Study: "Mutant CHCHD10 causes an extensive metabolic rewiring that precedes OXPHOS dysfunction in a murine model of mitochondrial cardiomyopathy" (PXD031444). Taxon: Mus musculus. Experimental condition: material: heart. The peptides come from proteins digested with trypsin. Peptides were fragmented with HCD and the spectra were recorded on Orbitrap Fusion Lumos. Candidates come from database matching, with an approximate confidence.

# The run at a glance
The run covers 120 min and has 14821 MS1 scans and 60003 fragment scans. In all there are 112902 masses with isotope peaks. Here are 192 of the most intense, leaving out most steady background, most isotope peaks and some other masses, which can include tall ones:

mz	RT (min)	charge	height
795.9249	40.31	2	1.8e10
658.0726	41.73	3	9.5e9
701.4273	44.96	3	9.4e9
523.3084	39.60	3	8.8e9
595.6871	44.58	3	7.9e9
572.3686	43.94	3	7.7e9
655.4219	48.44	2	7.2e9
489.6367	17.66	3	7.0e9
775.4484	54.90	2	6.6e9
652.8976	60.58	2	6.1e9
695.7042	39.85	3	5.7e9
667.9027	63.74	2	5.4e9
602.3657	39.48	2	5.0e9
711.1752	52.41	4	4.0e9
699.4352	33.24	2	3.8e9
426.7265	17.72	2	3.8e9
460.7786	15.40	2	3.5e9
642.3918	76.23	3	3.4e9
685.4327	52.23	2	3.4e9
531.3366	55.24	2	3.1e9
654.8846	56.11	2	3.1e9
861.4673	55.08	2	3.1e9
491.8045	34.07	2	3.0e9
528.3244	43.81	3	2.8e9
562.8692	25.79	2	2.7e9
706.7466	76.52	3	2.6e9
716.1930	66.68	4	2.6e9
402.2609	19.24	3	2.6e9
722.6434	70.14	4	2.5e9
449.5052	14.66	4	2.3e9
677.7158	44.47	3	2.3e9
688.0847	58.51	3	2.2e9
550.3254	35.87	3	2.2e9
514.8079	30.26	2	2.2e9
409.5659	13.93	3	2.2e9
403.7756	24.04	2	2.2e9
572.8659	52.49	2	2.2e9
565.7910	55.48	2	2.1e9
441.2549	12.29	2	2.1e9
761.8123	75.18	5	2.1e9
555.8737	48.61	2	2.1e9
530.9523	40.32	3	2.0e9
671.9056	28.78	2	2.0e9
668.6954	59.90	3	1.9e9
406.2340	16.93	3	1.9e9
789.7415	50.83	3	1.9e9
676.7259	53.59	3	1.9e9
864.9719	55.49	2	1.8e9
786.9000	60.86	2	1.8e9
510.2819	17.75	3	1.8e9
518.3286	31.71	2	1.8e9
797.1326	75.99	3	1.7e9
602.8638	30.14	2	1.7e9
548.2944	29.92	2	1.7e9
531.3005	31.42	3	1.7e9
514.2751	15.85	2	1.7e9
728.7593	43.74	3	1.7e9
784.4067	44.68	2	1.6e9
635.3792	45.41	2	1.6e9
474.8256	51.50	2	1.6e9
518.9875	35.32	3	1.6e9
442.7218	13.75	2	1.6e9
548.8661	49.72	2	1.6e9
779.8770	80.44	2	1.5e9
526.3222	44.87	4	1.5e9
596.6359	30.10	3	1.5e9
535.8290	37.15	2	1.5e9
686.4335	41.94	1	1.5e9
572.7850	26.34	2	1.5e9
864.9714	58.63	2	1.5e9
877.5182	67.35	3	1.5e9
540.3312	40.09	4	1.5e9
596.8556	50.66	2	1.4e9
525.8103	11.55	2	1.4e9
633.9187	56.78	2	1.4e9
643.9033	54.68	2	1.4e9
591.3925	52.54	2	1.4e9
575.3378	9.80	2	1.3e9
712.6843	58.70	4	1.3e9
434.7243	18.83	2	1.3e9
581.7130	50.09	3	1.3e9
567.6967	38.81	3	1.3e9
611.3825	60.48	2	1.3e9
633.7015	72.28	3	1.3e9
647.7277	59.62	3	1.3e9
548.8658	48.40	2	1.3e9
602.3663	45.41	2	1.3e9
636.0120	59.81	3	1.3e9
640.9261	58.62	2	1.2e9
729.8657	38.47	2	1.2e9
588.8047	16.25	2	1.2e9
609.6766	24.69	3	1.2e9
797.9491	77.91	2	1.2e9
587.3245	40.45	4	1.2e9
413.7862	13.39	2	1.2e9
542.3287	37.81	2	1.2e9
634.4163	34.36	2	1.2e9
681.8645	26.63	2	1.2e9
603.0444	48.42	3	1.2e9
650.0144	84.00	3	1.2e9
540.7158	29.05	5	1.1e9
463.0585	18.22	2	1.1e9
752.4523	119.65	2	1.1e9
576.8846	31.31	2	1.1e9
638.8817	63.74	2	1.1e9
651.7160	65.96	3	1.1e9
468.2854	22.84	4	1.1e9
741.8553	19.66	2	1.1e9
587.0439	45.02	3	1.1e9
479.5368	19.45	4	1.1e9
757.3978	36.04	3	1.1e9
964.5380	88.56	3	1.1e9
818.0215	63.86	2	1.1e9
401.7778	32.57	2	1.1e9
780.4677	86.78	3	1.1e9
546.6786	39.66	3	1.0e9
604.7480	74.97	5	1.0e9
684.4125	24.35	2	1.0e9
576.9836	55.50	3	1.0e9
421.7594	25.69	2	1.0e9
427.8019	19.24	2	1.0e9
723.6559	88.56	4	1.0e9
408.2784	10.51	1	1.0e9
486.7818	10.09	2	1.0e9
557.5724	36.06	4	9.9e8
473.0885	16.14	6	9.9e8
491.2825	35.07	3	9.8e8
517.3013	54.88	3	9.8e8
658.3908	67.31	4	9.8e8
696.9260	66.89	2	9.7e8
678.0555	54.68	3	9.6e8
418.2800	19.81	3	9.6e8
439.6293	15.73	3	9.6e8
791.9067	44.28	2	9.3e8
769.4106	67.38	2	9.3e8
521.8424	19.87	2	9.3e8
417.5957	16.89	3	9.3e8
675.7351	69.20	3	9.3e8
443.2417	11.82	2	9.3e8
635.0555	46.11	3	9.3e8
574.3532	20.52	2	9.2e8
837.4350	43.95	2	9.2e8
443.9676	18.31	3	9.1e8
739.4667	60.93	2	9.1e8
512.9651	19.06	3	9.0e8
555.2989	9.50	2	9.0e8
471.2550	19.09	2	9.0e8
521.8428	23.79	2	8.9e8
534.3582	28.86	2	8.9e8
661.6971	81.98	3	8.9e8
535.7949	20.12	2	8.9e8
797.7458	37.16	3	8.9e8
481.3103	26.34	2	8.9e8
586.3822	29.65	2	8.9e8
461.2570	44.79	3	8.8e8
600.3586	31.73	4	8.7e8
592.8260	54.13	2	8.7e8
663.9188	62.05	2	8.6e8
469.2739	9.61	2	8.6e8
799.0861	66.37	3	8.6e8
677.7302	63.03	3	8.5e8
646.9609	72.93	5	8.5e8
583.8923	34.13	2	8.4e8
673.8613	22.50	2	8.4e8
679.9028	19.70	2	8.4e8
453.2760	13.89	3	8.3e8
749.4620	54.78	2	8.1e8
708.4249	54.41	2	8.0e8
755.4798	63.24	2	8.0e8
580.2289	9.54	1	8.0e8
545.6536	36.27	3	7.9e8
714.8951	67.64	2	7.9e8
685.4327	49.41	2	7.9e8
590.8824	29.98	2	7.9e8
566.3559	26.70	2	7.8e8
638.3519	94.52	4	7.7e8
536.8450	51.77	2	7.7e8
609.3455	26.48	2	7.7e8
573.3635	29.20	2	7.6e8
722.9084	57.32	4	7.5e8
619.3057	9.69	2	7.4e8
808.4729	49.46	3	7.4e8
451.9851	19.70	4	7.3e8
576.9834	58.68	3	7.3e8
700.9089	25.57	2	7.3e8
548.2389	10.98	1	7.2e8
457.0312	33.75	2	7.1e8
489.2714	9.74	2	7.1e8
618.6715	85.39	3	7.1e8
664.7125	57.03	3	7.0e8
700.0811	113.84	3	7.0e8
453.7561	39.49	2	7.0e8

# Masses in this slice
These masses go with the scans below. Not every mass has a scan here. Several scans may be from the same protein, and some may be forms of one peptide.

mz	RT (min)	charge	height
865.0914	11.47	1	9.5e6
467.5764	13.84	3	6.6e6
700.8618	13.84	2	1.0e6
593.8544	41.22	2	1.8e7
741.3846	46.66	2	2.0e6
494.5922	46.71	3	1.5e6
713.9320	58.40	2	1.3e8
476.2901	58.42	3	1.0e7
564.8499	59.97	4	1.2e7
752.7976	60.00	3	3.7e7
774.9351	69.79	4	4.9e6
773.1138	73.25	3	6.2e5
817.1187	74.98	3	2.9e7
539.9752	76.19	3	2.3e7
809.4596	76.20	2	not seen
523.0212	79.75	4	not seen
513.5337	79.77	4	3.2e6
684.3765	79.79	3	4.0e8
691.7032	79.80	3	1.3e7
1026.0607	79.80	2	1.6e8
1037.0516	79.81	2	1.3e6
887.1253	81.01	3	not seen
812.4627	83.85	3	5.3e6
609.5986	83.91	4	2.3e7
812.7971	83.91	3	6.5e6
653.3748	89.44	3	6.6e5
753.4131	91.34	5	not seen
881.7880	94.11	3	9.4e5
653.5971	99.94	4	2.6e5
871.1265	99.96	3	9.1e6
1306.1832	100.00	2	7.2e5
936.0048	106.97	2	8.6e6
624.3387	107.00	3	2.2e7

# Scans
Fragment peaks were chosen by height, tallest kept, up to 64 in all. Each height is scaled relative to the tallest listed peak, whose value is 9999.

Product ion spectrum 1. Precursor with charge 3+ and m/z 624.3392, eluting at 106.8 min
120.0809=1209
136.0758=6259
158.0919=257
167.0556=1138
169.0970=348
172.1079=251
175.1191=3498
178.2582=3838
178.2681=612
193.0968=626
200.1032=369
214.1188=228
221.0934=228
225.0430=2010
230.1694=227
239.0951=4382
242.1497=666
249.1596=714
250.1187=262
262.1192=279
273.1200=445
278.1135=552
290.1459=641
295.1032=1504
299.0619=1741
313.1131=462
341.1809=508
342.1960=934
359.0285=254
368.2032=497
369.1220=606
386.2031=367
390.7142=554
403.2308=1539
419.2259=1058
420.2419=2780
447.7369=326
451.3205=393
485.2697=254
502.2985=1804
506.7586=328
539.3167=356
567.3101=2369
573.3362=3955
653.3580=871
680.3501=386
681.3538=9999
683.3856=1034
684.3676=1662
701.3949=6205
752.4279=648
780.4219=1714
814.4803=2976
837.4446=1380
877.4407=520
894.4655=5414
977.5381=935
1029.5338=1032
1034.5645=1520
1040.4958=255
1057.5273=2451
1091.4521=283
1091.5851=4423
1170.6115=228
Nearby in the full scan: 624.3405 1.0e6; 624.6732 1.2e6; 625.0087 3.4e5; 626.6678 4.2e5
Matched peaks: 120.0809: F immonium | 136.0758: Y immonium | 158.0919: y1-NH3 | 172.1079: internal QA-CO | 175.1191: y1 | 193.0968: internal GY-CO | 200.1032: internal QA | 214.1188: internal NV | 221.0934: internal GY | 242.1497: internal IQ | 262.1192: internal FN | 273.1200: y2-NH3 | 278.1135: internal GGY | 290.1459: y2 | 342.1960: y6-H2O(2+) | 386.2031: y3-NH3 | 403.2308: y3 | 420.2419: b1 | 485.2697: y4-NH3 | 502.2985: y4 | 539.3167: a2 | 567.3101: b2 | 573.3362: y5 | 653.3580: a3 | 681.3538: b3 | 683.3856: y6-H2O | 684.3676: y6-NH3 | 701.3949: y6 | 752.4279: a4 | 780.4219: b4 | 814.4803: y7 | 837.4446: b5 | 877.4407: b6-NH3 | 894.4655: b6 | 977.5381: y8 | 1029.5338: a7 | 1034.5645: y9 | 1040.4958: b7-NH3 | 1057.5273: b7 | 1091.5851: y10 | 1170.6115: b8
Putative peptide: [TMTpro]-DFNVGGYIQAVLDR [confident, 99%]
From: Glycogen phosphorylase, muscle form (Pygm, Q9WUB3)

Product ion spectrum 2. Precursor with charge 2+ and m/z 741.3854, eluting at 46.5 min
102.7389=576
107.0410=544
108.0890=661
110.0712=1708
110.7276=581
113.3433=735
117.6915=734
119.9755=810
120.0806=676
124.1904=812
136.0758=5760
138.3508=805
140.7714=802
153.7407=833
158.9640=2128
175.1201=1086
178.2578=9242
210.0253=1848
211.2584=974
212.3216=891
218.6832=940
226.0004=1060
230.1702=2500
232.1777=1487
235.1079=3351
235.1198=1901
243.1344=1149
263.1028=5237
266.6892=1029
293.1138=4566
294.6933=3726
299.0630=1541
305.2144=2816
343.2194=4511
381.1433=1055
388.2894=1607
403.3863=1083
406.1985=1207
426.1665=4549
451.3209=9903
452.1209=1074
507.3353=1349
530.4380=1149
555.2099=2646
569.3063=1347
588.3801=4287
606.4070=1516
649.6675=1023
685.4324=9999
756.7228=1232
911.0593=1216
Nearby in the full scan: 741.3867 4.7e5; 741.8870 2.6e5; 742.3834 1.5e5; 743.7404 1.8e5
Matched peaks: 110.0712: H immonium | 120.0806: F immonium | 136.0758: Y immonium | 235.1079: a2 | 235.1198: internal PH | 243.1344: internal EL | 263.1028: b2 | 293.1138: internal YE | 305.2144: intact tag | 406.1985: internal YEL | 426.1665: b3 | 451.3209: y1 | 555.2099: b4 | 588.3801: y2 | 685.4324: y3
Putative peptide: DFYELEPHK[TMTpro] [confident, 99%]
From: Glycogen phosphorylase, muscle form (Pygm, Q9WUB3)

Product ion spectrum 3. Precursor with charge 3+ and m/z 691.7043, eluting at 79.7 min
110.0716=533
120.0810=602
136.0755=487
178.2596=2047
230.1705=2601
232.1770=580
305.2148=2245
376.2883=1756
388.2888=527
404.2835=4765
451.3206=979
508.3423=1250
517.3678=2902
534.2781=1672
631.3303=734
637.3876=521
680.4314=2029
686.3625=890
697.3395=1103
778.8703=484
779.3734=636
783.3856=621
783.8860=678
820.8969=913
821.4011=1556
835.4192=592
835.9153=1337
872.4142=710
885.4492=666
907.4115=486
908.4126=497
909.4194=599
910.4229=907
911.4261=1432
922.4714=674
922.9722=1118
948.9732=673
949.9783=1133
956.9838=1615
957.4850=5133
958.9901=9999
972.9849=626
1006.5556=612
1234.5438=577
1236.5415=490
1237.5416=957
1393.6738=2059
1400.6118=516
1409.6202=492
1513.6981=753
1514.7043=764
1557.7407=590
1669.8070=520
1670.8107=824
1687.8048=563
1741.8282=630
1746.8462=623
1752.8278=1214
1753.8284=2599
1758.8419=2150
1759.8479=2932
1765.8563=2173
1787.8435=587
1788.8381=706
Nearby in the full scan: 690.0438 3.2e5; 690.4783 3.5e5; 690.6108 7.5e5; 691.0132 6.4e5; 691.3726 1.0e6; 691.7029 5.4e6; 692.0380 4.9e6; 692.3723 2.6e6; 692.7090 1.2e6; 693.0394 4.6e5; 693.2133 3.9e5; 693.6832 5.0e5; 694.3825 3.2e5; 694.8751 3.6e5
Matched peaks: no ion series assigned
Putative peptide: no peptide assigned

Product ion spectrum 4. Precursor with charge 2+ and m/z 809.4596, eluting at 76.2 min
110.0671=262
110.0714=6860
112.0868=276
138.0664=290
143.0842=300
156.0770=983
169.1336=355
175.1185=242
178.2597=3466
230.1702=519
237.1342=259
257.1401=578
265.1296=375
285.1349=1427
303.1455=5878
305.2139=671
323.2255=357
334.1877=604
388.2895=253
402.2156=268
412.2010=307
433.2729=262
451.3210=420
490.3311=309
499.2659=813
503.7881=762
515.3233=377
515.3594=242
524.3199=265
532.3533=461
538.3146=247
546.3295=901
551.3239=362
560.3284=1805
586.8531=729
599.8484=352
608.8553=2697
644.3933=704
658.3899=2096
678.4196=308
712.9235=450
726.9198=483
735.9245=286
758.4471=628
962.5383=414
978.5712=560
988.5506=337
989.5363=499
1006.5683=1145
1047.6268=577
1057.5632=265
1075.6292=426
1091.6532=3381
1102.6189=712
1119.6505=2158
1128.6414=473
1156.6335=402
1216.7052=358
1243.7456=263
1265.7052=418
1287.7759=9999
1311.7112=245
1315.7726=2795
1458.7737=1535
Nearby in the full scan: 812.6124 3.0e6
Matched peaks: 110.0714: H immonium | 112.0868: R-NH3 immonium | 237.1342: internal VH | 285.1349: y2-H2O | 303.1455: y2 | 305.2139: intact tag | 334.1877: internal PVH | 402.2156: y3 | 499.2659: y4 | 503.7881: b6(2+) | 515.3233: b2-NH3 | 532.3533: b2 | 551.3239: b7-H2O(2+) | 560.3284: b7(2+) | 599.8484: b8-H2O(2+) | 608.8553: b8(2+) | 658.3899: b9(2+) | 726.9198: b10(2+) | 758.4471: b4 | 978.5712: a6 | 988.5506: b6-H2O | 989.5363: b6-NH3 | 1006.5683: b6 | 1091.6532: a7 | 1102.6189: b7-NH3 | 1119.6505: b7 | 1216.7052: b8 | 1287.7759: a9 | 1315.7726: b9
Putative peptide: [TMTpro]-ARPEFTLPVHF [confident, 99%]
From: Glycogen phosphorylase, muscle form (Pygm, Q9WUB3)

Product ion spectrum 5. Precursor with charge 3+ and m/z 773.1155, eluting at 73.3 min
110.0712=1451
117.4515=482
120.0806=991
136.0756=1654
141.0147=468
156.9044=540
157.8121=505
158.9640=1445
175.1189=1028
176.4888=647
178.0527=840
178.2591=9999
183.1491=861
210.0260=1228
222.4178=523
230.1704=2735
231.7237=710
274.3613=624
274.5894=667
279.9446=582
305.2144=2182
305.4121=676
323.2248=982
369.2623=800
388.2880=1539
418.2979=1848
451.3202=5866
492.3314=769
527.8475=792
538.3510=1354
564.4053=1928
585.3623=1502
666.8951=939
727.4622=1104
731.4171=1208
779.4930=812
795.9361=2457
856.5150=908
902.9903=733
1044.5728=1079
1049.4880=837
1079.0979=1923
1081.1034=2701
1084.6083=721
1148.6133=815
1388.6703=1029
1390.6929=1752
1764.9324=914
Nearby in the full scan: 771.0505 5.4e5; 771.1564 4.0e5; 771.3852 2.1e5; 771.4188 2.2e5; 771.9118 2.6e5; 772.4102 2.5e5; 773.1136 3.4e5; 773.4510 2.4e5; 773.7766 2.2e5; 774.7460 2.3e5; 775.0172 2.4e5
Matched peaks: 120.0806: F immonium | 136.0756: Y immonium | 305.2144: intact tag | 369.2623: b1(2+) | 451.3202: y1 | 492.3314: b3(2+) | 527.8475: b4(2+) | 564.4053: y2 | 585.3623: b5(2+) | 666.8951: b6(2+) | 727.4622: y3 | 731.4171: b7(2+) | 795.9361: b8(2+) | 856.5150: y4 | 1148.6133: y6
Putative peptide: [TMTpro]-K[TMTpro]VFADYEEYIK[TMTpro] [confident, 99%]
From: Glycogen phosphorylase, muscle form (Pygm, Q9WUB3)

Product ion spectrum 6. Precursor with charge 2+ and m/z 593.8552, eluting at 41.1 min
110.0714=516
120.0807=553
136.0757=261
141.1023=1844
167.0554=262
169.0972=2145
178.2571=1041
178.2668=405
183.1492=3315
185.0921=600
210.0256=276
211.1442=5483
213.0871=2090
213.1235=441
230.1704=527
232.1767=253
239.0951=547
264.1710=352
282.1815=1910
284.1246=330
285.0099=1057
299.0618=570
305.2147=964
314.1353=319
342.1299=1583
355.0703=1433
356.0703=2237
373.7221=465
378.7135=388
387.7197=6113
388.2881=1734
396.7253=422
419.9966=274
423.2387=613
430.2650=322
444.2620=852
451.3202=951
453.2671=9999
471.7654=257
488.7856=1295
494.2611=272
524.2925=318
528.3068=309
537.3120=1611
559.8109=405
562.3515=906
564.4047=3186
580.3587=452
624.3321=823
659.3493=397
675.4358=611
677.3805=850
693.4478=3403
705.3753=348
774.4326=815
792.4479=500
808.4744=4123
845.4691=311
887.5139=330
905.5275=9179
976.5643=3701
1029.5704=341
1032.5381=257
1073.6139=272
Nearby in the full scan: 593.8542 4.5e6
Matched peaks: 141.1023: internal PA-CO | 169.0972: internal PA | 183.1492: a2 | 185.0921: internal PD-CO | 211.1442: b2 | 213.0871: internal PD | 264.1710: b3-H2O | 282.1815: b3 | 284.1246: internal APD | 305.2147: intact tag | 342.1299: internal PDE | 444.2620: y5-H2O(2+) | 453.2671: y5(2+) | 488.7856: y6(2+) | 494.2611: b5 | 528.3068: b7(2+) | 537.3120: y7(2+) | 562.3515: internal EK[TMTpro] | 564.4047: y2 | 675.4358: y3-H2O | 677.3805: internal DEK[TMTpro] | 693.4478: y3 | 774.4326: internal PDEK[TMTpro] | 808.4744: y4 | 887.5139: y5-H2O | 905.5275: y5 | 976.5643: y6 | 1073.6139: y7
Putative peptide: LPAPDEK[TMTpro]I [confident, 99%]
From: Glycogen phosphorylase, muscle form (Pygm, Q9WUB3)

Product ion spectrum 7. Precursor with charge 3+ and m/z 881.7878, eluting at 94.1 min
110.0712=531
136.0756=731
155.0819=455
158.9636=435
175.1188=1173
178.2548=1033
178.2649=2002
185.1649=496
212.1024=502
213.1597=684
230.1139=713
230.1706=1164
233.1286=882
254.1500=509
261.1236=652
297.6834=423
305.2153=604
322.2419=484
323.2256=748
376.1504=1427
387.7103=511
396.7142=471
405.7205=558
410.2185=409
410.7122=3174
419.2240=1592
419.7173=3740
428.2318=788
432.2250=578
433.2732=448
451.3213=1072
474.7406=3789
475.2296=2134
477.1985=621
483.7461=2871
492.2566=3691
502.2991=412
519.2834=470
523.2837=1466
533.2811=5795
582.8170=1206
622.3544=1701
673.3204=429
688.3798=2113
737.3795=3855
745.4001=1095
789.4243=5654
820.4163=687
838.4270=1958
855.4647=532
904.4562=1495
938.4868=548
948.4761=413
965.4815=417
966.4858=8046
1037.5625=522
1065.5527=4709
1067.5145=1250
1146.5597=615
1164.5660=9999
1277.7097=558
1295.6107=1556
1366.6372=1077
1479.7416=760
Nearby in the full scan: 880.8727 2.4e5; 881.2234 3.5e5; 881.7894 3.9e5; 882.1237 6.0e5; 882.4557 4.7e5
Matched peaks: 136.0756: Y immonium | 155.0819: internal PG | 175.1188: y1 | 185.1649: internal VL-CO | 212.1024: internal TQ-H2O | 213.1597: internal VL | 230.1139: internal TQ | 233.1286: internal PY-CO | 254.1500: internal VPG | 261.1236: internal PY | 305.2153: intact tag | 376.1504: internal PYD | 475.2296: y4-NH3 | 477.1985: internal PYDT | 492.2566: y4 | 523.2837: b1 | 622.3544: b2 | 673.3204: internal PYDTPV | 688.3798: y6 | 737.3795: b3 | 789.4243: y7 | 820.4163: b4-H2O | 838.4270: b4 | 904.4562: y8 | 938.4868: a5 | 948.4761: b5-H2O | 966.4858: b5 | 1037.5625: a6 | 1065.5527: b6 | 1067.5145: y9 | 1146.5597: y10-H2O | 1164.5660: y10 | 1277.7097: b8 | 1295.6107: y11 | 1366.6372: y12 | 1479.7416: y13
Putative peptide: [TMTpro]-W[Dioxidation]VDTQVVLAMPYDTPVPGYR [fairly confident, 90%]
From: Glycogen phosphorylase, muscle form (Pygm, Q9WUB3)

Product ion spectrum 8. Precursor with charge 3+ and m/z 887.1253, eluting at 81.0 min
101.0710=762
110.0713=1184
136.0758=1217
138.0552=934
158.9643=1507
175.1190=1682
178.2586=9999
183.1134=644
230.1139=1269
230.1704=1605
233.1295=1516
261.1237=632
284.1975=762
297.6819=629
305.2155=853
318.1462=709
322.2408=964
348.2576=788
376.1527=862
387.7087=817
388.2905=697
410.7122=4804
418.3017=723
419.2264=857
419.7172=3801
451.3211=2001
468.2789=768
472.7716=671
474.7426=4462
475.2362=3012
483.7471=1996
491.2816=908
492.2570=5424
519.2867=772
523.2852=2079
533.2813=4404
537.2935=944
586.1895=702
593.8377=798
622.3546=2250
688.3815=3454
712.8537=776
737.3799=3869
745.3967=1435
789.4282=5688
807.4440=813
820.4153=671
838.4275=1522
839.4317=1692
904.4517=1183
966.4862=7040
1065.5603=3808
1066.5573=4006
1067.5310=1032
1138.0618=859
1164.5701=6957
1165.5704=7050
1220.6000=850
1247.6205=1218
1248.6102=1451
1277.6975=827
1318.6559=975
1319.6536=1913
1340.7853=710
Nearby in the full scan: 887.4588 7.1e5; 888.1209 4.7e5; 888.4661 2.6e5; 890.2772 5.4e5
Against scan 7, the neutral mass is about 16.01 Da heavier. Shared peaks include that scan's b8, y1, y4, y6, y7, y8, y9 and y10.
Matched peaks: 101.0710: Q immonium | 136.0758: Y immonium | 175.1190: y1 | 284.1975: internal VLA | 305.2155: intact tag | 318.1462: internal PGY | 376.1527: internal PYD | 475.2362: y4-NH3 | 492.2570: y4 | 523.2852: b1 | 622.3546: b2 | 688.3815: y6 | 737.3799: b3 | 789.4282: y7 | 820.4153: b4-H2O | 838.4275: b4 | 904.4517: y8 | 966.4862: b5 | 1065.5603: b6 | 1066.5573: b6+i | 1067.5310: y9 | 1164.5701: y10 | 1165.5704: y10+i | 1277.6975: b8
Putative peptide: [TMTpro]-W[Dioxidation]VDTQVVLAM[Oxidation]PYDTPVPGYR [fairly confident, 90%]
From: Glycogen phosphorylase, muscle form (Pygm, Q9WUB3)

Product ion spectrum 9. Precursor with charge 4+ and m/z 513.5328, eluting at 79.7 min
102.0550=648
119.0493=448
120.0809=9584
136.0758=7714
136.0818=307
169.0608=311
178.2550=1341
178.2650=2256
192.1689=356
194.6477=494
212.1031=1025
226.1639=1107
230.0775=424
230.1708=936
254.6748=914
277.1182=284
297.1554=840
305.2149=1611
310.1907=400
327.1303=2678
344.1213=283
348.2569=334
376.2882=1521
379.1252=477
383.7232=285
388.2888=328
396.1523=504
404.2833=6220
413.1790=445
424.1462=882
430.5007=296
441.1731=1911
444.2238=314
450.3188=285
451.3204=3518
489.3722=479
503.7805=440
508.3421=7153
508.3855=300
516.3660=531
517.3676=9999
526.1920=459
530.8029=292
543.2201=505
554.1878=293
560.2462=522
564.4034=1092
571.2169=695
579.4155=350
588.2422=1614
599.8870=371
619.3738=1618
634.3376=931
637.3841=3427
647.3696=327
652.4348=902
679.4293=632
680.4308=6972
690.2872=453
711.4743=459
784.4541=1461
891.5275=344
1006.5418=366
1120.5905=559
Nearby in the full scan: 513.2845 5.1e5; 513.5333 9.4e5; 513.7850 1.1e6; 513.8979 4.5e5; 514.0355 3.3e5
Matched peaks: 102.0550: E immonium | 120.0809: F immonium | 136.0758: Y immonium | 212.1031: internal PN | 226.1639: y1(2+) | 230.0775: internal ND | 254.6748: y2(2+) | 277.1182: internal FE | 305.2149: intact tag | 310.1907: y3-H2O(2+) | 327.1303: internal PND | 344.1213: internal NDN | 376.2882: a1 | 383.7232: y4-H2O(2+) | 404.2833: b1 | 441.1731: internal PNDN | 451.3204: y1 | 489.3722: a2 | 508.3421: y2 | 517.3676: b2 | 588.2422: internal PNDNF | 619.3738: y3-H2O | 637.3841: y3 | 652.4348: a3 | 680.4308: b3 | 784.4541: y4 | 891.5275: b5 | 1120.5905: b7
Putative peptide: [TMTpro]-VLYPNDNFFEGK[TMTpro] [confident, 99%]
From: Glycogen phosphorylase, muscle form (Pygm, Q9WUB3) (or a close relative)

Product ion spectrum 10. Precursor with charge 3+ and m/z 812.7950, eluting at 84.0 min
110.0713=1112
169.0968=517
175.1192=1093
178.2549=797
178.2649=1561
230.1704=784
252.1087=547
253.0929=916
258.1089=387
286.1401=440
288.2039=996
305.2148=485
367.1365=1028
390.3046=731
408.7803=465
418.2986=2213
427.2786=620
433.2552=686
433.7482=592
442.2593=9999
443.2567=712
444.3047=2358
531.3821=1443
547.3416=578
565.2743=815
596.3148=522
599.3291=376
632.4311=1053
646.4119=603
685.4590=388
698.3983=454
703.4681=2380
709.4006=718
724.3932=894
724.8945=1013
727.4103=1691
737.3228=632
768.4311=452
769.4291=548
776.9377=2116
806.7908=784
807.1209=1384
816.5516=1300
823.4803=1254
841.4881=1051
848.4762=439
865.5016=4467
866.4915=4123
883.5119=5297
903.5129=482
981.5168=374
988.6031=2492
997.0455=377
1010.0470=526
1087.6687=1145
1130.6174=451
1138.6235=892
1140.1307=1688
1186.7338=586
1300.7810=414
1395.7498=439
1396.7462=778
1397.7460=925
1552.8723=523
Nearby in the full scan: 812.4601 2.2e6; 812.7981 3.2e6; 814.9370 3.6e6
Matched peaks: 110.0713: H immonium | 169.0968: internal PA | 175.1192: y1 | 252.1087: internal NH | 253.0929: internal HD | 286.1401: internal IGD | 288.2039: y2 | 305.2148: intact tag | 367.1365: internal NHD | 390.3046: a1 | 418.2986: b1 | 427.2786: y3-NH3 | 433.2552: y8-H2O(2+) | 433.7482: y8-NH3(2+) | 442.2593: y8(2+) | 444.3047: y3 | 531.3821: b2 | 596.3148: internal PAVGDR | 599.3291: y5-NH3 | 632.4311: b3 | 685.4590: b4-H2O | 698.3983: y6-NH3 | 703.4681: b4 | 724.3932: y13(2+) | 724.8945: y13(2+)+i | 768.4311: b12-NH3(2+) | 769.4291: y7-NH3 | 776.9377: b12(2+) | 806.7908: prec-NH3(3+) | 807.1209: prec-NH3(3+)+i | 816.5516: b5 | 865.5016: y8-H2O | 866.4915: y8-NH3 | 883.5119: y8 | 981.5168: y9-NH3 | 988.6031: b7 | 1087.6687: b8 | 1186.7338: b9 | 1300.7810: b10 | 1552.8723: b12
Putative peptide: [TMTpro]-LITAIGDVVNHDPAVGDRLR selected as M+1 [fairly confident, 90%]
From: Glycogen phosphorylase, muscle form (Pygm, Q9WUB3)

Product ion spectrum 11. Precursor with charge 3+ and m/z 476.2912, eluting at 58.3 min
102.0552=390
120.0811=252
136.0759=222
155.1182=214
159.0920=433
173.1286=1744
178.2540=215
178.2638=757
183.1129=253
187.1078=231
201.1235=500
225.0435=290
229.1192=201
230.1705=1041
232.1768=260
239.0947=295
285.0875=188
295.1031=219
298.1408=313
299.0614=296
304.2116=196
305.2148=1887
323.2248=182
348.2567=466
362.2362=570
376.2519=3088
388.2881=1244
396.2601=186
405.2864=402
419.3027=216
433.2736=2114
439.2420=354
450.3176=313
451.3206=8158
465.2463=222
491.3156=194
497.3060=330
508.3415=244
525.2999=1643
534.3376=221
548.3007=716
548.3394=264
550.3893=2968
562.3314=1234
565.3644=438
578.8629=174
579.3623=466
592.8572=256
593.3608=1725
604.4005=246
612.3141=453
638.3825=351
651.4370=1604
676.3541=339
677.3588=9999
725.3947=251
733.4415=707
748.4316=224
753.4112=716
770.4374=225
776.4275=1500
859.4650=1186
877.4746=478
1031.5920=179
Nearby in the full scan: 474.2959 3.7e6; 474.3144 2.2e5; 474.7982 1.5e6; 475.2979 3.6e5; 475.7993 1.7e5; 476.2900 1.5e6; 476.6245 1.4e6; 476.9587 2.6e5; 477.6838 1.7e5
Matched peaks: 159.0920: W immonium | 173.1286: internal VT-CO | 183.1129: internal VT-H2O | 201.1235: internal VT | 305.2148: intact tag | 348.2567: a1 | 376.2519: b1 | 433.2736: y5(2+) | 451.3206: y1 | 534.3376: a2 | 550.3893: y2 | 562.3314: b2 | 651.4370: y3 | 677.3588: b3 | 748.4316: a4 | 776.4275: b4 | 859.4650: b5-H2O | 877.4746: b5
Putative peptide: [TMTpro]-AWDVTVK[TMTpro] [confident, 99%]
From: Glycogen phosphorylase, muscle form (Pygm, Q9WUB3)

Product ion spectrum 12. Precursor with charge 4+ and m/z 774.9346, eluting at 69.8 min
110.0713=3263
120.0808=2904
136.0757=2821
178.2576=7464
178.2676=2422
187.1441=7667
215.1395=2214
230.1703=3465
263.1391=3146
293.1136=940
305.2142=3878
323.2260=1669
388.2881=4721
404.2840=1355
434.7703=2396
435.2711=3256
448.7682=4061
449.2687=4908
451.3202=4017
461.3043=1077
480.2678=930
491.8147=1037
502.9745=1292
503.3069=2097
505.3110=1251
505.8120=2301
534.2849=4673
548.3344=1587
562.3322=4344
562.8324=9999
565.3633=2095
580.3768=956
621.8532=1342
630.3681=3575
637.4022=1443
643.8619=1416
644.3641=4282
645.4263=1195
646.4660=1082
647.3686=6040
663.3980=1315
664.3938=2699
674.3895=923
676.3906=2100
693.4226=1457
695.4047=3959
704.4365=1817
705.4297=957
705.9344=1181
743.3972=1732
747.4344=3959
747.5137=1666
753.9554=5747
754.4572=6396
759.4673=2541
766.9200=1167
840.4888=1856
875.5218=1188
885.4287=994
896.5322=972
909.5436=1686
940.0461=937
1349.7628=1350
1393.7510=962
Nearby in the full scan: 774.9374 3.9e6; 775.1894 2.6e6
Matched peaks: 110.0713: H immonium | 120.0808: F immonium | 136.0757: Y immonium | 187.1441: a2 | 215.1395: b2 | 305.2142: intact tag | 451.3202: y1 | 502.9745: y7(3+) | 503.3069: y7(3+)+i | 548.3344: y2-NH3 | 565.3633: y2 | 676.3906: y3-NH3 | 693.4226: y3 | 695.4047: internal FK[TMTpro]D | 705.4297: y6(2+) | 705.9344: y6(2+)+i | 753.9554: y7(2+) | 754.4572: y7(2+)+i | 840.4888: y4 | 909.5436: b5
Putative peptide: TIFK[TMTpro]DFYELEPHK[TMTpro]FQNK[TMTpro] [fairly confident, 90%]
From: Glycogen phosphorylase, muscle form (Pygm, Q9WUB3)

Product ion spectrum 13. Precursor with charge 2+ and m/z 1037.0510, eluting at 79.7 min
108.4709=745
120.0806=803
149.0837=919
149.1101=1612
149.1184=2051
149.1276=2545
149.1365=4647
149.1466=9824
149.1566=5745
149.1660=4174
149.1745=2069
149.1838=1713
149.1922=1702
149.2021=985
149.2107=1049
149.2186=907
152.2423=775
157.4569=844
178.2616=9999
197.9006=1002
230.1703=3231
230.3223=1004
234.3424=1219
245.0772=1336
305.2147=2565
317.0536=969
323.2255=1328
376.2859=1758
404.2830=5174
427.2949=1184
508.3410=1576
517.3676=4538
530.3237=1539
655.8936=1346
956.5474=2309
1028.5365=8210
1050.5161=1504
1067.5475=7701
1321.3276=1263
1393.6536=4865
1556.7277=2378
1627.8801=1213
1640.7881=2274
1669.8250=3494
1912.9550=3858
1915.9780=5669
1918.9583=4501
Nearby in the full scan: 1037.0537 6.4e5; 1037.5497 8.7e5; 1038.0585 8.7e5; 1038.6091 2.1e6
Matched peaks: 120.0806: F immonium | 305.2147: intact tag | 376.2859: a1 | 404.2830: b1 | 508.3410: y2 | 517.3676: b2 | 1028.5365: prec-NH3(2+) | 1050.5161: y6-NH3 | 1067.5475: y6 | 1556.7277: y10 | 1669.8250: y11
Putative peptide: [TMTpro]-VLYPNDNFFEGK[TMTpro] with a sodium ion in place of a proton (+21.982 Da); the site is not settled [tentative, 40%]
From: Glycogen phosphorylase, muscle form (Pygm, Q9WUB3) (or a close relative), if the peptide is right

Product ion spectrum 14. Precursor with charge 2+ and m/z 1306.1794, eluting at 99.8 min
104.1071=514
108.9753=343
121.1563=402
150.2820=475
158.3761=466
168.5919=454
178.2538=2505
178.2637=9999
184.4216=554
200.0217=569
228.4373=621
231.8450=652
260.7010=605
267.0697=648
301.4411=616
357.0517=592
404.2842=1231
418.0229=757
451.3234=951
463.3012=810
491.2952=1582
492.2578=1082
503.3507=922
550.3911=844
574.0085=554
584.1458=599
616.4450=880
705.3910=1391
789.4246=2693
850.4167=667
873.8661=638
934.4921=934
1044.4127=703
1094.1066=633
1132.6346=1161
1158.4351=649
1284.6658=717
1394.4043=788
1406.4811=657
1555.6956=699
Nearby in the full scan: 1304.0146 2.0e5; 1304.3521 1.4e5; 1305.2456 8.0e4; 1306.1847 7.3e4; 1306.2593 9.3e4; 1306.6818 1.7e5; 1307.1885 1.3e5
Compared with scan 7, this peptide measures about 32.00 Da lighter. Recurring here: scan 7's y4 and y7. Shifted by that mass: that scan's b1 to 491.2952, b3 to 705.3910, b5 to 934.4921.
Matched peaks: 463.3012: a1 | 491.2952: b1 | 492.2578: y4 | 705.3910: b3 | 789.4246: y7 | 934.4921: b5 | 1132.6346: b7
Putative peptide: [TMTpro]-WVDTQVVLAMPYDTPVPGYR [fairly confident, 90%]
From: Glycogen phosphorylase, muscle form (Pygm, Q9WUB3)

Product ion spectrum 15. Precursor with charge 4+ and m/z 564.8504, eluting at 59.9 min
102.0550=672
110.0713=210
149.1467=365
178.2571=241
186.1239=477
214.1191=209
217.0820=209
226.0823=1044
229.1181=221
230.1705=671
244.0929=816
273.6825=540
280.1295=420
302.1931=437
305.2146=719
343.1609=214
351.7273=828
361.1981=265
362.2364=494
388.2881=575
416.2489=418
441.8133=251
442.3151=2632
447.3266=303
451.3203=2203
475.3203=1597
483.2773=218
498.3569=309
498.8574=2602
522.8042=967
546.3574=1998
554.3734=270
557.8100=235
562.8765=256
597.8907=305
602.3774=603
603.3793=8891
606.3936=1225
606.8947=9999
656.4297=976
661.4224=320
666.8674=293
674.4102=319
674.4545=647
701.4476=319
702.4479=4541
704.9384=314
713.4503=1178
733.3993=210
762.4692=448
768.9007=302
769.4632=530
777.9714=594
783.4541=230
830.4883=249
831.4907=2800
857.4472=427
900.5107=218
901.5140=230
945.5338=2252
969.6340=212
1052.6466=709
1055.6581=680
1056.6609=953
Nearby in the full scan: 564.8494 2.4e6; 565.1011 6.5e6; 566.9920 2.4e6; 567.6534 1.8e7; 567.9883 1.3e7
Matched peaks: 102.0550: E immonium | 186.1239: internal NV-CO | 214.1191: internal NV | 217.0820: internal SE | 226.0823: internal EN-H2O | 229.1181: internal VE | 244.0929: internal EN | 305.2146: intact tag | 343.1609: internal VEN | 362.2364: b1 | 442.3151: y2(2+) | 447.3266: a2 | 451.3203: y1 | 475.3203: b2 | 498.8574: y3(2+) | 546.3574: b3 | 554.3734: y4-H2O(2+) | 597.8907: y5-H2O(2+) | 603.3793: b4 | 606.8947: y5(2+) | 656.4297: y6(2+) | 674.4545: a5 | 702.4479: b5 | 704.9384: y7-NH3(2+) | 713.4503: y7(2+) | 762.4692: internal SELK[TMTpro] | 769.4632: y8-NH3(2+) | 777.9714: y8(2+) | 831.4907: b6 | 945.5338: b7
Putative peptide: [TMTpro]-GLAGVENVSELK[TMTpro]K[TMTpro] [confident, 99%]
From: Glycogen phosphorylase, muscle form (Pygm, Q9WUB3)

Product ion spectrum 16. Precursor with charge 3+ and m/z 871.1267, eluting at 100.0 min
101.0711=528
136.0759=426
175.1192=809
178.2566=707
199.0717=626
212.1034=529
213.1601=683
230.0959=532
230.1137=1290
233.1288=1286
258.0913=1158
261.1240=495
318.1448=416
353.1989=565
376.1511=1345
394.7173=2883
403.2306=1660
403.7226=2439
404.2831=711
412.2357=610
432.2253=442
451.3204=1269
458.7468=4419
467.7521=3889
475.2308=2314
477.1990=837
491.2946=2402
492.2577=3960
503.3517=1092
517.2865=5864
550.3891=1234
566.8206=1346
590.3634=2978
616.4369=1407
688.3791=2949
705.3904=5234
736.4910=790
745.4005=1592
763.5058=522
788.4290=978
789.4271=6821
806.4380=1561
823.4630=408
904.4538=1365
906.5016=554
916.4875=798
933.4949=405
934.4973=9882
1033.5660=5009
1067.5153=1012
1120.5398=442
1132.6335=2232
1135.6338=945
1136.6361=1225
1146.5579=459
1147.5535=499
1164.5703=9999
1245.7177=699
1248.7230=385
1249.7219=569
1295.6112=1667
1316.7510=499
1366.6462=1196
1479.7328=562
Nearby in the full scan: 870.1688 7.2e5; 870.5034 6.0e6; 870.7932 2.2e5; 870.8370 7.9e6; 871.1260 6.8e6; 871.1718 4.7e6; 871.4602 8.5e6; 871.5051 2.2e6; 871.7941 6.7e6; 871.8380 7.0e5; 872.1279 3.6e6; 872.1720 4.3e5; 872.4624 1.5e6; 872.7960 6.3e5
The same neutral mass as scan 14, in a different charge state and at about the same time. Shared peaks include scan 14's b1, b3, b5, b7, y4 and y7.
Matched peaks: 101.0711: Q immonium | 136.0759: Y immonium | 175.1192: y1 | 212.1034: internal TQ-H2O | 213.1601: internal VL | 230.1137: internal TQ | 233.1288: internal PY-CO | 261.1240: internal PY | 318.1448: internal PGY | 376.1511: internal PYD | 475.2308: y4-NH3 | 477.1990: internal PYDT | 491.2946: b1 | 492.2577: y4 | 590.3634: b2 | 688.3791: y6 | 705.3904: b3 | 788.4290: b4-H2O | 789.4271: y7 | 806.4380: b4 | 904.4538: y8 | 906.5016: a5 | 916.4875: b5-H2O | 934.4973: b5 | 1033.5660: b6 | 1067.5153: y9 | 1132.6335: b7 | 1146.5579: y10-H2O | 1147.5535: y10-NH3 | 1164.5703: y10 | 1245.7177: b8 | 1295.6112: y11 | 1316.7510: b9 | 1366.6462: y12 | 1479.7328: y13
Putative peptide: [TMTpro]-WVDTQVVLAMPYDTPVPGYR [confident, 99%]
From: Glycogen phosphorylase, muscle form (Pygm, Q9WUB3)
Likely interfering peptide: [TMTpro]-VVIFQEDIPC[Carbamidomethyl]PASLSVVK[TMTpro]/3 at m/z 870.50, with 451.3204: y1 | 503.3517: b2 | 550.3891: y2 | 616.4369: b3 | 736.4910: y4 | 763.5058: b4 | 1135.6338: b7 | 1248.7230: b8

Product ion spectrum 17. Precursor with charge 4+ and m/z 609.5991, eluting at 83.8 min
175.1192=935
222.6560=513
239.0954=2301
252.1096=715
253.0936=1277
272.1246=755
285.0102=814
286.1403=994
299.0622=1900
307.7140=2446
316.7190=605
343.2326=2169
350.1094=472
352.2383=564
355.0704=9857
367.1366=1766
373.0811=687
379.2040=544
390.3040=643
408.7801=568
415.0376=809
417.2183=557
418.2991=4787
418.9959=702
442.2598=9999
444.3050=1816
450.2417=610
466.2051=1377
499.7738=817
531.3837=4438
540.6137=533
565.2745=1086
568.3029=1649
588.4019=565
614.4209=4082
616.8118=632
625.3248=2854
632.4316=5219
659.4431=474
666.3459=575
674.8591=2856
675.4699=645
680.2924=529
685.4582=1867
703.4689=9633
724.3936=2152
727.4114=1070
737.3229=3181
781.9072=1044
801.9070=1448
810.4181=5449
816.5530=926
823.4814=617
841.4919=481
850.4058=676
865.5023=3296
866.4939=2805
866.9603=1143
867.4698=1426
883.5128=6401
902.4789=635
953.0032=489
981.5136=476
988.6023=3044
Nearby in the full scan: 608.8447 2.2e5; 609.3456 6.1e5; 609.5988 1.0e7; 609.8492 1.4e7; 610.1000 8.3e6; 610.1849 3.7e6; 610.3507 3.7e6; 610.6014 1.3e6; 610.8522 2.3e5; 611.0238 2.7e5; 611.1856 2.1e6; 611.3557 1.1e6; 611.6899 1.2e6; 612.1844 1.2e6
Matched peaks: 175.1192: y1 | 222.6560: y3(2+) | 252.1096: internal NH | 253.0936: internal HD | 272.1246: internal GDV | 286.1403: internal IGD | 367.1366: internal NHD | 379.2040: y10(3+) | 390.3040: a1 | 417.2183: y11(3+) | 418.2991: b1 | 442.2598: y8(2+) | 444.3050: y3 | 450.2417: y12(3+) | 466.2051: internal VNHD | 499.7738: y9(2+) | 531.3837: b2 | 540.6137: y15(3+) | 568.3029: y10(2+) | 614.4209: b3-H2O | 616.8118: y11-NH3(2+) | 625.3248: y11(2+) | 632.4316: b3 | 666.3459: y12-NH3(2+) | 674.8591: y12(2+) | 675.4699: a4 | 685.4582: b4-H2O | 703.4689: b4 | 724.3936: y13(2+) | 781.9072: y14(2+) | 801.9070: y15-NH3(2+) | 810.4181: y15(2+) | 816.5530: b5 | 865.5023: y8-H2O | 866.4939: y8-NH3 | 866.9603: y16(2+) | 867.4698: y16(2+)+i | 883.5128: y8 | 902.4789: y17(2+) | 953.0032: y18(2+) | 981.5136: y9-NH3 | 988.6023: b7
Putative peptide: [TMTpro]-LITAIGDVVNHDPAVGDRLR [confident, 99%]
From: Glycogen phosphorylase, muscle form (Pygm, Q9WUB3)

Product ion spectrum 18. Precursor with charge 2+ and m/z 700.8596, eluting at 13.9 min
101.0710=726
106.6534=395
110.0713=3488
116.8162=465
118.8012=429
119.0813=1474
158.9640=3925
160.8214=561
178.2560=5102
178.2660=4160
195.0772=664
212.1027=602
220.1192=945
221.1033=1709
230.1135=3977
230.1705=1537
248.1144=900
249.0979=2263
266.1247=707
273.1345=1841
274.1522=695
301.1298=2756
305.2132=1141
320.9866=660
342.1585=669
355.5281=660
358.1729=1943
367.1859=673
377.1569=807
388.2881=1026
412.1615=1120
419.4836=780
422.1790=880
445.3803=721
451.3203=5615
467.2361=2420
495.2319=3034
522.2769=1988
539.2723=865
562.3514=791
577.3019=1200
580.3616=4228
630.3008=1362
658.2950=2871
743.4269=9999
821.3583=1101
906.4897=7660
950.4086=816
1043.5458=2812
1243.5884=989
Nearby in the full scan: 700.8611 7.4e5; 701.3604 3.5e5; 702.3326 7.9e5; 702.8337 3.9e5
Matched peaks: 101.0710: Q immonium | 110.0713: H immonium | 212.1027: b2-H2O | 230.1135: b2 | 266.1247: internal QH | 273.1345: internal HY-CO | 301.1298: internal HY | 305.2132: intact tag | 358.1729: b3 | 451.3203: y1 | 467.2361: a4 | 495.2319: b4 | 522.2769: y5(2+) | 562.3514: y2-H2O | 577.3019: y6-H2O(2+) | 580.3616: y2 | 630.3008: a5 | 658.2950: b5 | 743.4269: y3 | 821.3583: b6 | 906.4897: y4 | 950.4086: b7 | 1043.5458: y5
Putative peptide: TQQHYYEK[TMTpro] [confident, 99%]
From: Glycogen phosphorylase, muscle form (Pygm, Q9WUB3)

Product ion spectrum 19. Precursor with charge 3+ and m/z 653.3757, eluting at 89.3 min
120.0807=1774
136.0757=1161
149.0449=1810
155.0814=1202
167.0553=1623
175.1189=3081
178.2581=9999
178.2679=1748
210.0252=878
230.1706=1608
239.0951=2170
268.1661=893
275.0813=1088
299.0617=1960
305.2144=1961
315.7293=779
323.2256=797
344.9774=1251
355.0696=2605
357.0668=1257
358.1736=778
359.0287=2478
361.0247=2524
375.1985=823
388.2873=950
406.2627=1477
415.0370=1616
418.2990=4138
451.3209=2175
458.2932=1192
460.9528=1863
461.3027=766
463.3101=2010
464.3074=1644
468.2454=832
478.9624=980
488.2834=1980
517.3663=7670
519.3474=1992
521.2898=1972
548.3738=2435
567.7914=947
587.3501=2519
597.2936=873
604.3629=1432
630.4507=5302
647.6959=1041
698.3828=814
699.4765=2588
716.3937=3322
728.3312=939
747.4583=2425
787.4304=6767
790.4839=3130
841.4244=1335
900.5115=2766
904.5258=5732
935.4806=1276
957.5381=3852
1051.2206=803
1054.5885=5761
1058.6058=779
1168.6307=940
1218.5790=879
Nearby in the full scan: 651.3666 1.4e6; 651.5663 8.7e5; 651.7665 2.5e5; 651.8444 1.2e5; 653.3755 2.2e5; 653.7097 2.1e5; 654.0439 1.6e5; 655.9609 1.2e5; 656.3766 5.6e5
Matched peaks: 155.0814: internal PG | 175.1189: y1 | 268.1661: internal PGL | 275.0813: internal C[Carbamidomethyl]N | 305.2144: intact tag | 358.1736: y3-NH3 | 375.1985: y3 | 418.2990: b1 | 468.2454: internal PGLAE | 488.2834: y4 | 517.3663: b2 | 587.3501: y5 | 630.4507: b3 | 647.6959: prec-NH3(3+) | 698.3828: y6-H2O | 716.3937: y6 | 787.4304: y7 | 790.4839: b4 | 900.5115: y8 | 904.5258: b5 | 957.5381: y9 | 1054.5885: y10 | 1058.6058: b7 | 1168.6307: y11
Putative peptide: [TMTpro]-LVLC[Carbamidomethyl]NPGLAEVIAER [confident, 99%]
From: Glycogen phosphorylase, muscle form (Pygm, Q9WUB3)

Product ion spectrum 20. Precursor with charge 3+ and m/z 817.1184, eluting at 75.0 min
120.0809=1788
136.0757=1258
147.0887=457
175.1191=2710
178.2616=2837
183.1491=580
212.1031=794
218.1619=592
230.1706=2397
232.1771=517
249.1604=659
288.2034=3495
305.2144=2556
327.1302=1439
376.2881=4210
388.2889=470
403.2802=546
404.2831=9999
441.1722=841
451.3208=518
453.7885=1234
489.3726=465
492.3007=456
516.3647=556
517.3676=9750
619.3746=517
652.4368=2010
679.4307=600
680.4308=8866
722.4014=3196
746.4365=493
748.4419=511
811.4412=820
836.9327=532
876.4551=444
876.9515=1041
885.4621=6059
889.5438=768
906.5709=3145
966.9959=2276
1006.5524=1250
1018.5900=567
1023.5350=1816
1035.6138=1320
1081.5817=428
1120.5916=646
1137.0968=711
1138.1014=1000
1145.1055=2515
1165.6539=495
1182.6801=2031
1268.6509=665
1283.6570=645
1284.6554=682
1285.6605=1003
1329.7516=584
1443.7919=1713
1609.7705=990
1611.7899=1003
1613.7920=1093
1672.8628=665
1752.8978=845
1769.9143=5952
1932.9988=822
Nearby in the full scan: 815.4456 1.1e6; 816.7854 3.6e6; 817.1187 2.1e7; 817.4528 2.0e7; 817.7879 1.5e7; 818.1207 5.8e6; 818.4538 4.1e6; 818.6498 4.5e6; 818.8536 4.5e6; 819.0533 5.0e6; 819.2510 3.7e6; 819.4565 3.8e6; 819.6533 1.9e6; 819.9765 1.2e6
Against scan 9, this peptide measures about 398.23 Da heavier. Recurring here: that scan's b1, b2, b3 and b7. Shifted by that mass, divided by the ion's charge: that scan's y2 to 906.5709 (y5 here), y2(2+) to 453.7885 (y5(2+) here), y3 to 1035.6138 (y6 here), y4 to 1182.6801 (y7 here).
Matched peaks: 120.0809: F immonium | 136.0757: Y immonium | 175.1191: y1 | 212.1031: internal PN | 288.2034: y2 | 305.2144: intact tag | 327.1302: internal PND | 376.2881: a1 | 404.2831: b1 | 441.1722: internal PNDN | 453.7885: y5(2+) | 489.3726: a2 | 517.3676: b2 | 619.3746: internal EGK[TMTpro] | 652.4368: a3 | 680.4308: b3 | 722.4014: y9(2+) | 811.4412: prec-NH3(3+) | 836.9327: y11(2+) | 876.4551: y12-H2O(2+) | 876.9515: y12-NH3(2+) | 885.4621: y12(2+) | 889.5438: y5-NH3 | 906.5709: y5 | 966.9959: y13(2+) | 1006.5524: b6 | 1018.5900: y6-NH3 | 1023.5350: y14(2+) | 1035.6138: y6 | 1081.5817: b13(2+) | 1120.5916: b7 | 1165.6539: y7-NH3 | 1182.6801: y7 | 1329.7516: y8 | 1443.7919: y9 | 1672.8628: y11 | 1752.8978: y12-NH3 | 1769.9143: y12
Putative peptide: [TMTpro]-VLYPNDNFFEGK[TMTpro]ELR [confident, 99%]
From: Glycogen phosphorylase, muscle form (Pygm, Q9WUB3) (or a close relative)

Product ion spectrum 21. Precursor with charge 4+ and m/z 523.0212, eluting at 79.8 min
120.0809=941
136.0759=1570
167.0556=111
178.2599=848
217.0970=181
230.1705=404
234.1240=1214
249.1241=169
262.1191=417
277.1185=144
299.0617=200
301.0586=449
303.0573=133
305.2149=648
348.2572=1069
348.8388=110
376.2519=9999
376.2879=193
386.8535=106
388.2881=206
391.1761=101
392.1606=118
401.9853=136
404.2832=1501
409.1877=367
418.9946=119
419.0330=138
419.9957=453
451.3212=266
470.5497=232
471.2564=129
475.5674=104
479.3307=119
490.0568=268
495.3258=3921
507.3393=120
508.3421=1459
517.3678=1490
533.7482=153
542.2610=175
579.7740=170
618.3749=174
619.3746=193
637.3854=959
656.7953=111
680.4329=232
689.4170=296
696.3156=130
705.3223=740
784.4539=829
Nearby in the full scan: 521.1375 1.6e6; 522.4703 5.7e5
Relative to scan 9, the neutral mass is about 37.95 Da heavier. Shared peaks include scan 9's b1, b2, b3, y1, y2, y3 and y4.
Matched peaks: 120.0809: F immonium | 136.0759: Y immonium | 305.2149: intact tag | 376.2879: a1 | 404.2832: b1 | 409.1877: internal NFF | 451.3212: y1 | 508.3421: y2 | 517.3678: b2 | 619.3746: y3-H2O | 637.3854: y3 | 656.7953: y8(2+) | 680.4329: b3 | 696.3156: y9-H2O(2+) | 705.3223: y9(2+) | 784.4539: y4
Putative peptide: [TMTpro]-VLYPNDNFFEGK[TMTpro] + a calcium ion in place of two protons (+37.947 Da) (site open) [fairly confident, 90%]
From: Glycogen phosphorylase, muscle form (Pygm, Q9WUB3) (or a close relative)

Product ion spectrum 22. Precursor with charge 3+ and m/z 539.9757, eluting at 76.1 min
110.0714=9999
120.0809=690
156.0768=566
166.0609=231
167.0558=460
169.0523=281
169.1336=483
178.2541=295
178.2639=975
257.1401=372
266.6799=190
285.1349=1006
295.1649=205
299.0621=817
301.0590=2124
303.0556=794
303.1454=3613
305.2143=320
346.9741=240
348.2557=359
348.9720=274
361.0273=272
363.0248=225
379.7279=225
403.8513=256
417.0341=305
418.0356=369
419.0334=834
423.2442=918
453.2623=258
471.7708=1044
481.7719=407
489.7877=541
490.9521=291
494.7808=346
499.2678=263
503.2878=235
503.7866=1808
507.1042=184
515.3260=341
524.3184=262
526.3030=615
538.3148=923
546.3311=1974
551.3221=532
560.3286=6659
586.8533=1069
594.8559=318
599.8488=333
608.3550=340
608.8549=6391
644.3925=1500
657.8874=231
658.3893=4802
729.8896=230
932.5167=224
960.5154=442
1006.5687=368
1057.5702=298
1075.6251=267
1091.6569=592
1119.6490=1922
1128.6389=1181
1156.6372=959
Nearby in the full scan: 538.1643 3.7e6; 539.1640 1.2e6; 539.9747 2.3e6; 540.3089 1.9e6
Same neutral mass as scan 4, in a different charge state and at about the same time. Shared peaks include that scan's b6, b6(2+), b7, b7(2+), b8(2+), b9(2+), y2 and y4.
Matched peaks: 110.0714: H immonium | 120.0809: F immonium | 266.6799: b2(2+) | 285.1349: y2-H2O | 303.1454: y2 | 305.2143: intact tag | 348.2557: a1 | 379.7279: b4(2+) | 453.2623: b5(2+) | 494.7808: b6-H2O(2+) | 499.2678: y4 | 503.7866: b6(2+) | 515.3260: b2-NH3 | 551.3221: b7-H2O(2+) | 560.3286: b7(2+) | 599.8488: b8-H2O(2+) | 608.8549: b8(2+) | 658.3893: b9(2+) | 1006.5687: b6 | 1091.6569: a7 | 1119.6490: b7
Putative peptide: [TMTpro]-ARPEFTLPVHF [confident, 98%]
From: Glycogen phosphorylase, muscle form (Pygm, Q9WUB3)

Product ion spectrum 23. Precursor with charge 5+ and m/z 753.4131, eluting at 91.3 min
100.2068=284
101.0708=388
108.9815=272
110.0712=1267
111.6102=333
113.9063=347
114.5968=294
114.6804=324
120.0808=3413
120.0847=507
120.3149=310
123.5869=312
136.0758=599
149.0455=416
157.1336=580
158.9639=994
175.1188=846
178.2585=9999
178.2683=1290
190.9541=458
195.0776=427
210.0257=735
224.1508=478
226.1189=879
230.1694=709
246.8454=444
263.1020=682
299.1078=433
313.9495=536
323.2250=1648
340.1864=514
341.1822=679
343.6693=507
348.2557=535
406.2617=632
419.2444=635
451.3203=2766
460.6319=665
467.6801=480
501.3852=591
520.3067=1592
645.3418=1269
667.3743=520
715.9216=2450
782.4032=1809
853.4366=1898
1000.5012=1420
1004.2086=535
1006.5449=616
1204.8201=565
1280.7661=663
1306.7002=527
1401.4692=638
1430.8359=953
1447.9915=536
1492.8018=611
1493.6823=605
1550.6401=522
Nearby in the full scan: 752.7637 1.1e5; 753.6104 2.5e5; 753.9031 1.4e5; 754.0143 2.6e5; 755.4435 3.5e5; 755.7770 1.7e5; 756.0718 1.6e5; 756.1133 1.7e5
Matched peaks: 101.0708: Q immonium | 110.0712: H immonium | 120.0808: F immonium | 175.1188: y1 | 340.1864: internal IPE | 406.2617: b1 | 419.2444: y3 | 520.3067: b2 | 645.3418: y5 | 667.3743: b3 | 782.4032: b4 | 853.4366: b5 | 1000.5012: b6
Putative peptide: [TMTpro]-TNFDAFPDK[TMTpro]VAIQLNDTHPSLAIPELMR selected as M+1 [fairly confident, 85%]
From: Glycogen phosphorylase, muscle form (Pygm, Q9WUB3)

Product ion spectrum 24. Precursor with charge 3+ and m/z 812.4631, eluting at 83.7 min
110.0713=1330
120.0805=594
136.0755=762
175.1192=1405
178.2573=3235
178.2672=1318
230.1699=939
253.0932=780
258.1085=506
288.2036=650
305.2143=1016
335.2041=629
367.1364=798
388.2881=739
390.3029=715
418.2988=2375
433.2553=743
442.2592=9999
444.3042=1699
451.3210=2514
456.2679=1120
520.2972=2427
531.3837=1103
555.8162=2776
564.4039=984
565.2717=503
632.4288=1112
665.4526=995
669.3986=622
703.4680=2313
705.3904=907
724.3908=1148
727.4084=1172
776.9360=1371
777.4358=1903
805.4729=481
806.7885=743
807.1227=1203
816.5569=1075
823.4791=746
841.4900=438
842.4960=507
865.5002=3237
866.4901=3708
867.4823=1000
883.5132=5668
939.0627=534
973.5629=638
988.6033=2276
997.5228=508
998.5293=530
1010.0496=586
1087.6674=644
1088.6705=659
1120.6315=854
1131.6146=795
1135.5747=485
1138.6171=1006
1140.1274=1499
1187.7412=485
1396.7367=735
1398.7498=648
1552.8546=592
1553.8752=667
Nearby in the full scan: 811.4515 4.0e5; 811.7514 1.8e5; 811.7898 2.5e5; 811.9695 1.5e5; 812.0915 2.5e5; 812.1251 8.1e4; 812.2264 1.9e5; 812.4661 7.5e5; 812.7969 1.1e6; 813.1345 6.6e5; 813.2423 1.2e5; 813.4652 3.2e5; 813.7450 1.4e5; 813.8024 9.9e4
The same neutral mass as scan 17, in a different charge state and at about the same time. Shared peaks include scan 17's b4, b5, b7, y1, y3, y8, y8(2+) and y13(2+).
Matched peaks: 110.0713: H immonium | 175.1192: y1 | 253.0932: internal HD | 288.2036: y2 | 305.2143: intact tag | 367.1364: internal NHD | 390.3029: a1 | 418.2988: b1 | 433.2553: y8-H2O(2+) | 442.2592: y8(2+) | 444.3042: y3 | 531.3837: b2 | 632.4288: b3 | 703.4680: b4 | 724.3908: y13(2+) | 776.9360: b12(2+) | 777.4358: b12(2+)+i | 806.7885: prec-NH3(3+) | 807.1227: prec-NH3(3+)+i | 816.5569: b5 | 865.5002: y8-H2O | 866.4901: y8-NH3 | 883.5132: y8 | 988.6033: b7 | 998.5293: y9 | 1087.6674: b8 | 1088.6705: b8+i | 1552.8546: b12
Putative peptide: [TMTpro]-LITAIGDVVNHDPAVGDRLR [confident, 99%]
From: Glycogen phosphorylase, muscle form (Pygm, Q9WUB3)

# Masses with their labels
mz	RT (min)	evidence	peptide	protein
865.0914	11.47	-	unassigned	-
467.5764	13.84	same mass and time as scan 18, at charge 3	TQQHYYEK[TMTpro]	Pygm
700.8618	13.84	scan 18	TQQHYYEK[TMTpro]	Pygm
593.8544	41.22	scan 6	LPAPDEK[TMTpro]I	Pygm
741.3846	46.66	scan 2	DFYELEPHK[TMTpro]	Pygm
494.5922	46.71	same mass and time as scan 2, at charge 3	DFYELEPHK[TMTpro]	Pygm
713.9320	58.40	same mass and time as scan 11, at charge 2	[TMTpro]-AWDVTVK[TMTpro]	Pygm
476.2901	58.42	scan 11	[TMTpro]-AWDVTVK[TMTpro]	Pygm
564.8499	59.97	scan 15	[TMTpro]-GLAGVENVSELK[TMTpro]K[TMTpro]	Pygm
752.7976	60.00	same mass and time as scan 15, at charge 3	[TMTpro]-GLAGVENVSELK[TMTpro]K[TMTpro]	Pygm
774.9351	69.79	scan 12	TIFK[TMTpro]DFYELEPHK[TMTpro]FQNK[TMTpro]	Pygm
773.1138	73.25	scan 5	[TMTpro]-K[TMTpro]VFADYEEYIK[TMTpro]	Pygm
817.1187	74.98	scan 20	[TMTpro]-VLYPNDNFFEGK[TMTpro]ELR	Pygm (or a close relative)
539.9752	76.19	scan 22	[TMTpro]-ARPEFTLPVHF	Pygm
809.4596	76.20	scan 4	[TMTpro]-ARPEFTLPVHF	Pygm
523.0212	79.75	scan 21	[TMTpro]-VLYPNDNFFEGK[TMTpro] + a calcium ion in place of two protons (+37.947 Da) (site open)	Pygm (or a close relative)
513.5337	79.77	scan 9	[TMTpro]-VLYPNDNFFEGK[TMTpro]	Pygm (or a close relative)
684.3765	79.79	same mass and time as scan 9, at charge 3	[TMTpro]-VLYPNDNFFEGK[TMTpro]	Pygm (or a close relative)
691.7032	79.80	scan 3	unassigned	-
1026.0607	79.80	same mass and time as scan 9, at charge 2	[TMTpro]-VLYPNDNFFEGK[TMTpro]	Pygm (or a close relative)
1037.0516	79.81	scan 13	[TMTpro]-VLYPNDNFFEGK[TMTpro] plus a sodium ion in place of a proton (+21.982 Da), site not determined (only a guess)	Pygm (or a close relative), if the peptide is right
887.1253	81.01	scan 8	[TMTpro]-W[Dioxidation]VDTQVVLAM[Oxidation]PYDTPVPGYR	Pygm
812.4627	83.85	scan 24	[TMTpro]-LITAIGDVVNHDPAVGDRLR	Pygm
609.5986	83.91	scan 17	[TMTpro]-LITAIGDVVNHDPAVGDRLR	Pygm
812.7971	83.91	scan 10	[TMTpro]-LITAIGDVVNHDPAVGDRLR selected as M+1	Pygm
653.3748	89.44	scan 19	[TMTpro]-LVLC[Carbamidomethyl]NPGLAEVIAER	Pygm
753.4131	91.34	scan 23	[TMTpro]-TNFDAFPDK[TMTpro]VAIQLNDTHPSLAIPELMR selected as M+1	Pygm
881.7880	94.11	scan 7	[TMTpro]-W[Dioxidation]VDTQVVLAMPYDTPVPGYR	Pygm
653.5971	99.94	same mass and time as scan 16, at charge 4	[TMTpro]-WVDTQVVLAMPYDTPVPGYR	Pygm
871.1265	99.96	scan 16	[TMTpro]-WVDTQVVLAMPYDTPVPGYR	Pygm
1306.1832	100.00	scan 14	[TMTpro]-WVDTQVVLAMPYDTPVPGYR	Pygm
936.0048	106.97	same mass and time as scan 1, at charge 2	[TMTpro]-DFNVGGYIQAVLDR	Pygm
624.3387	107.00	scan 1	[TMTpro]-DFNVGGYIQAVLDR	Pygm

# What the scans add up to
- Scans 1, 2, 4, 5, 6, 7, 8, 9, 10, 11, 12, 14, 15, 16, 17, 18, 19, 20, 21, 22, 23 and 24: 15 peptides of Glycogen phosphorylase, muscle form (Pygm, Q9WUB3). These scans cover residues 18-30, 71-78, 193-203, 216-235, 257-270, 279-293, 325-352, 365-371, 467-483, 493-507, 623-642, 773-783 and 835-842 of its 842 residues. 2 of the peptides could also come from a close relative. Scan 13 may belong here too.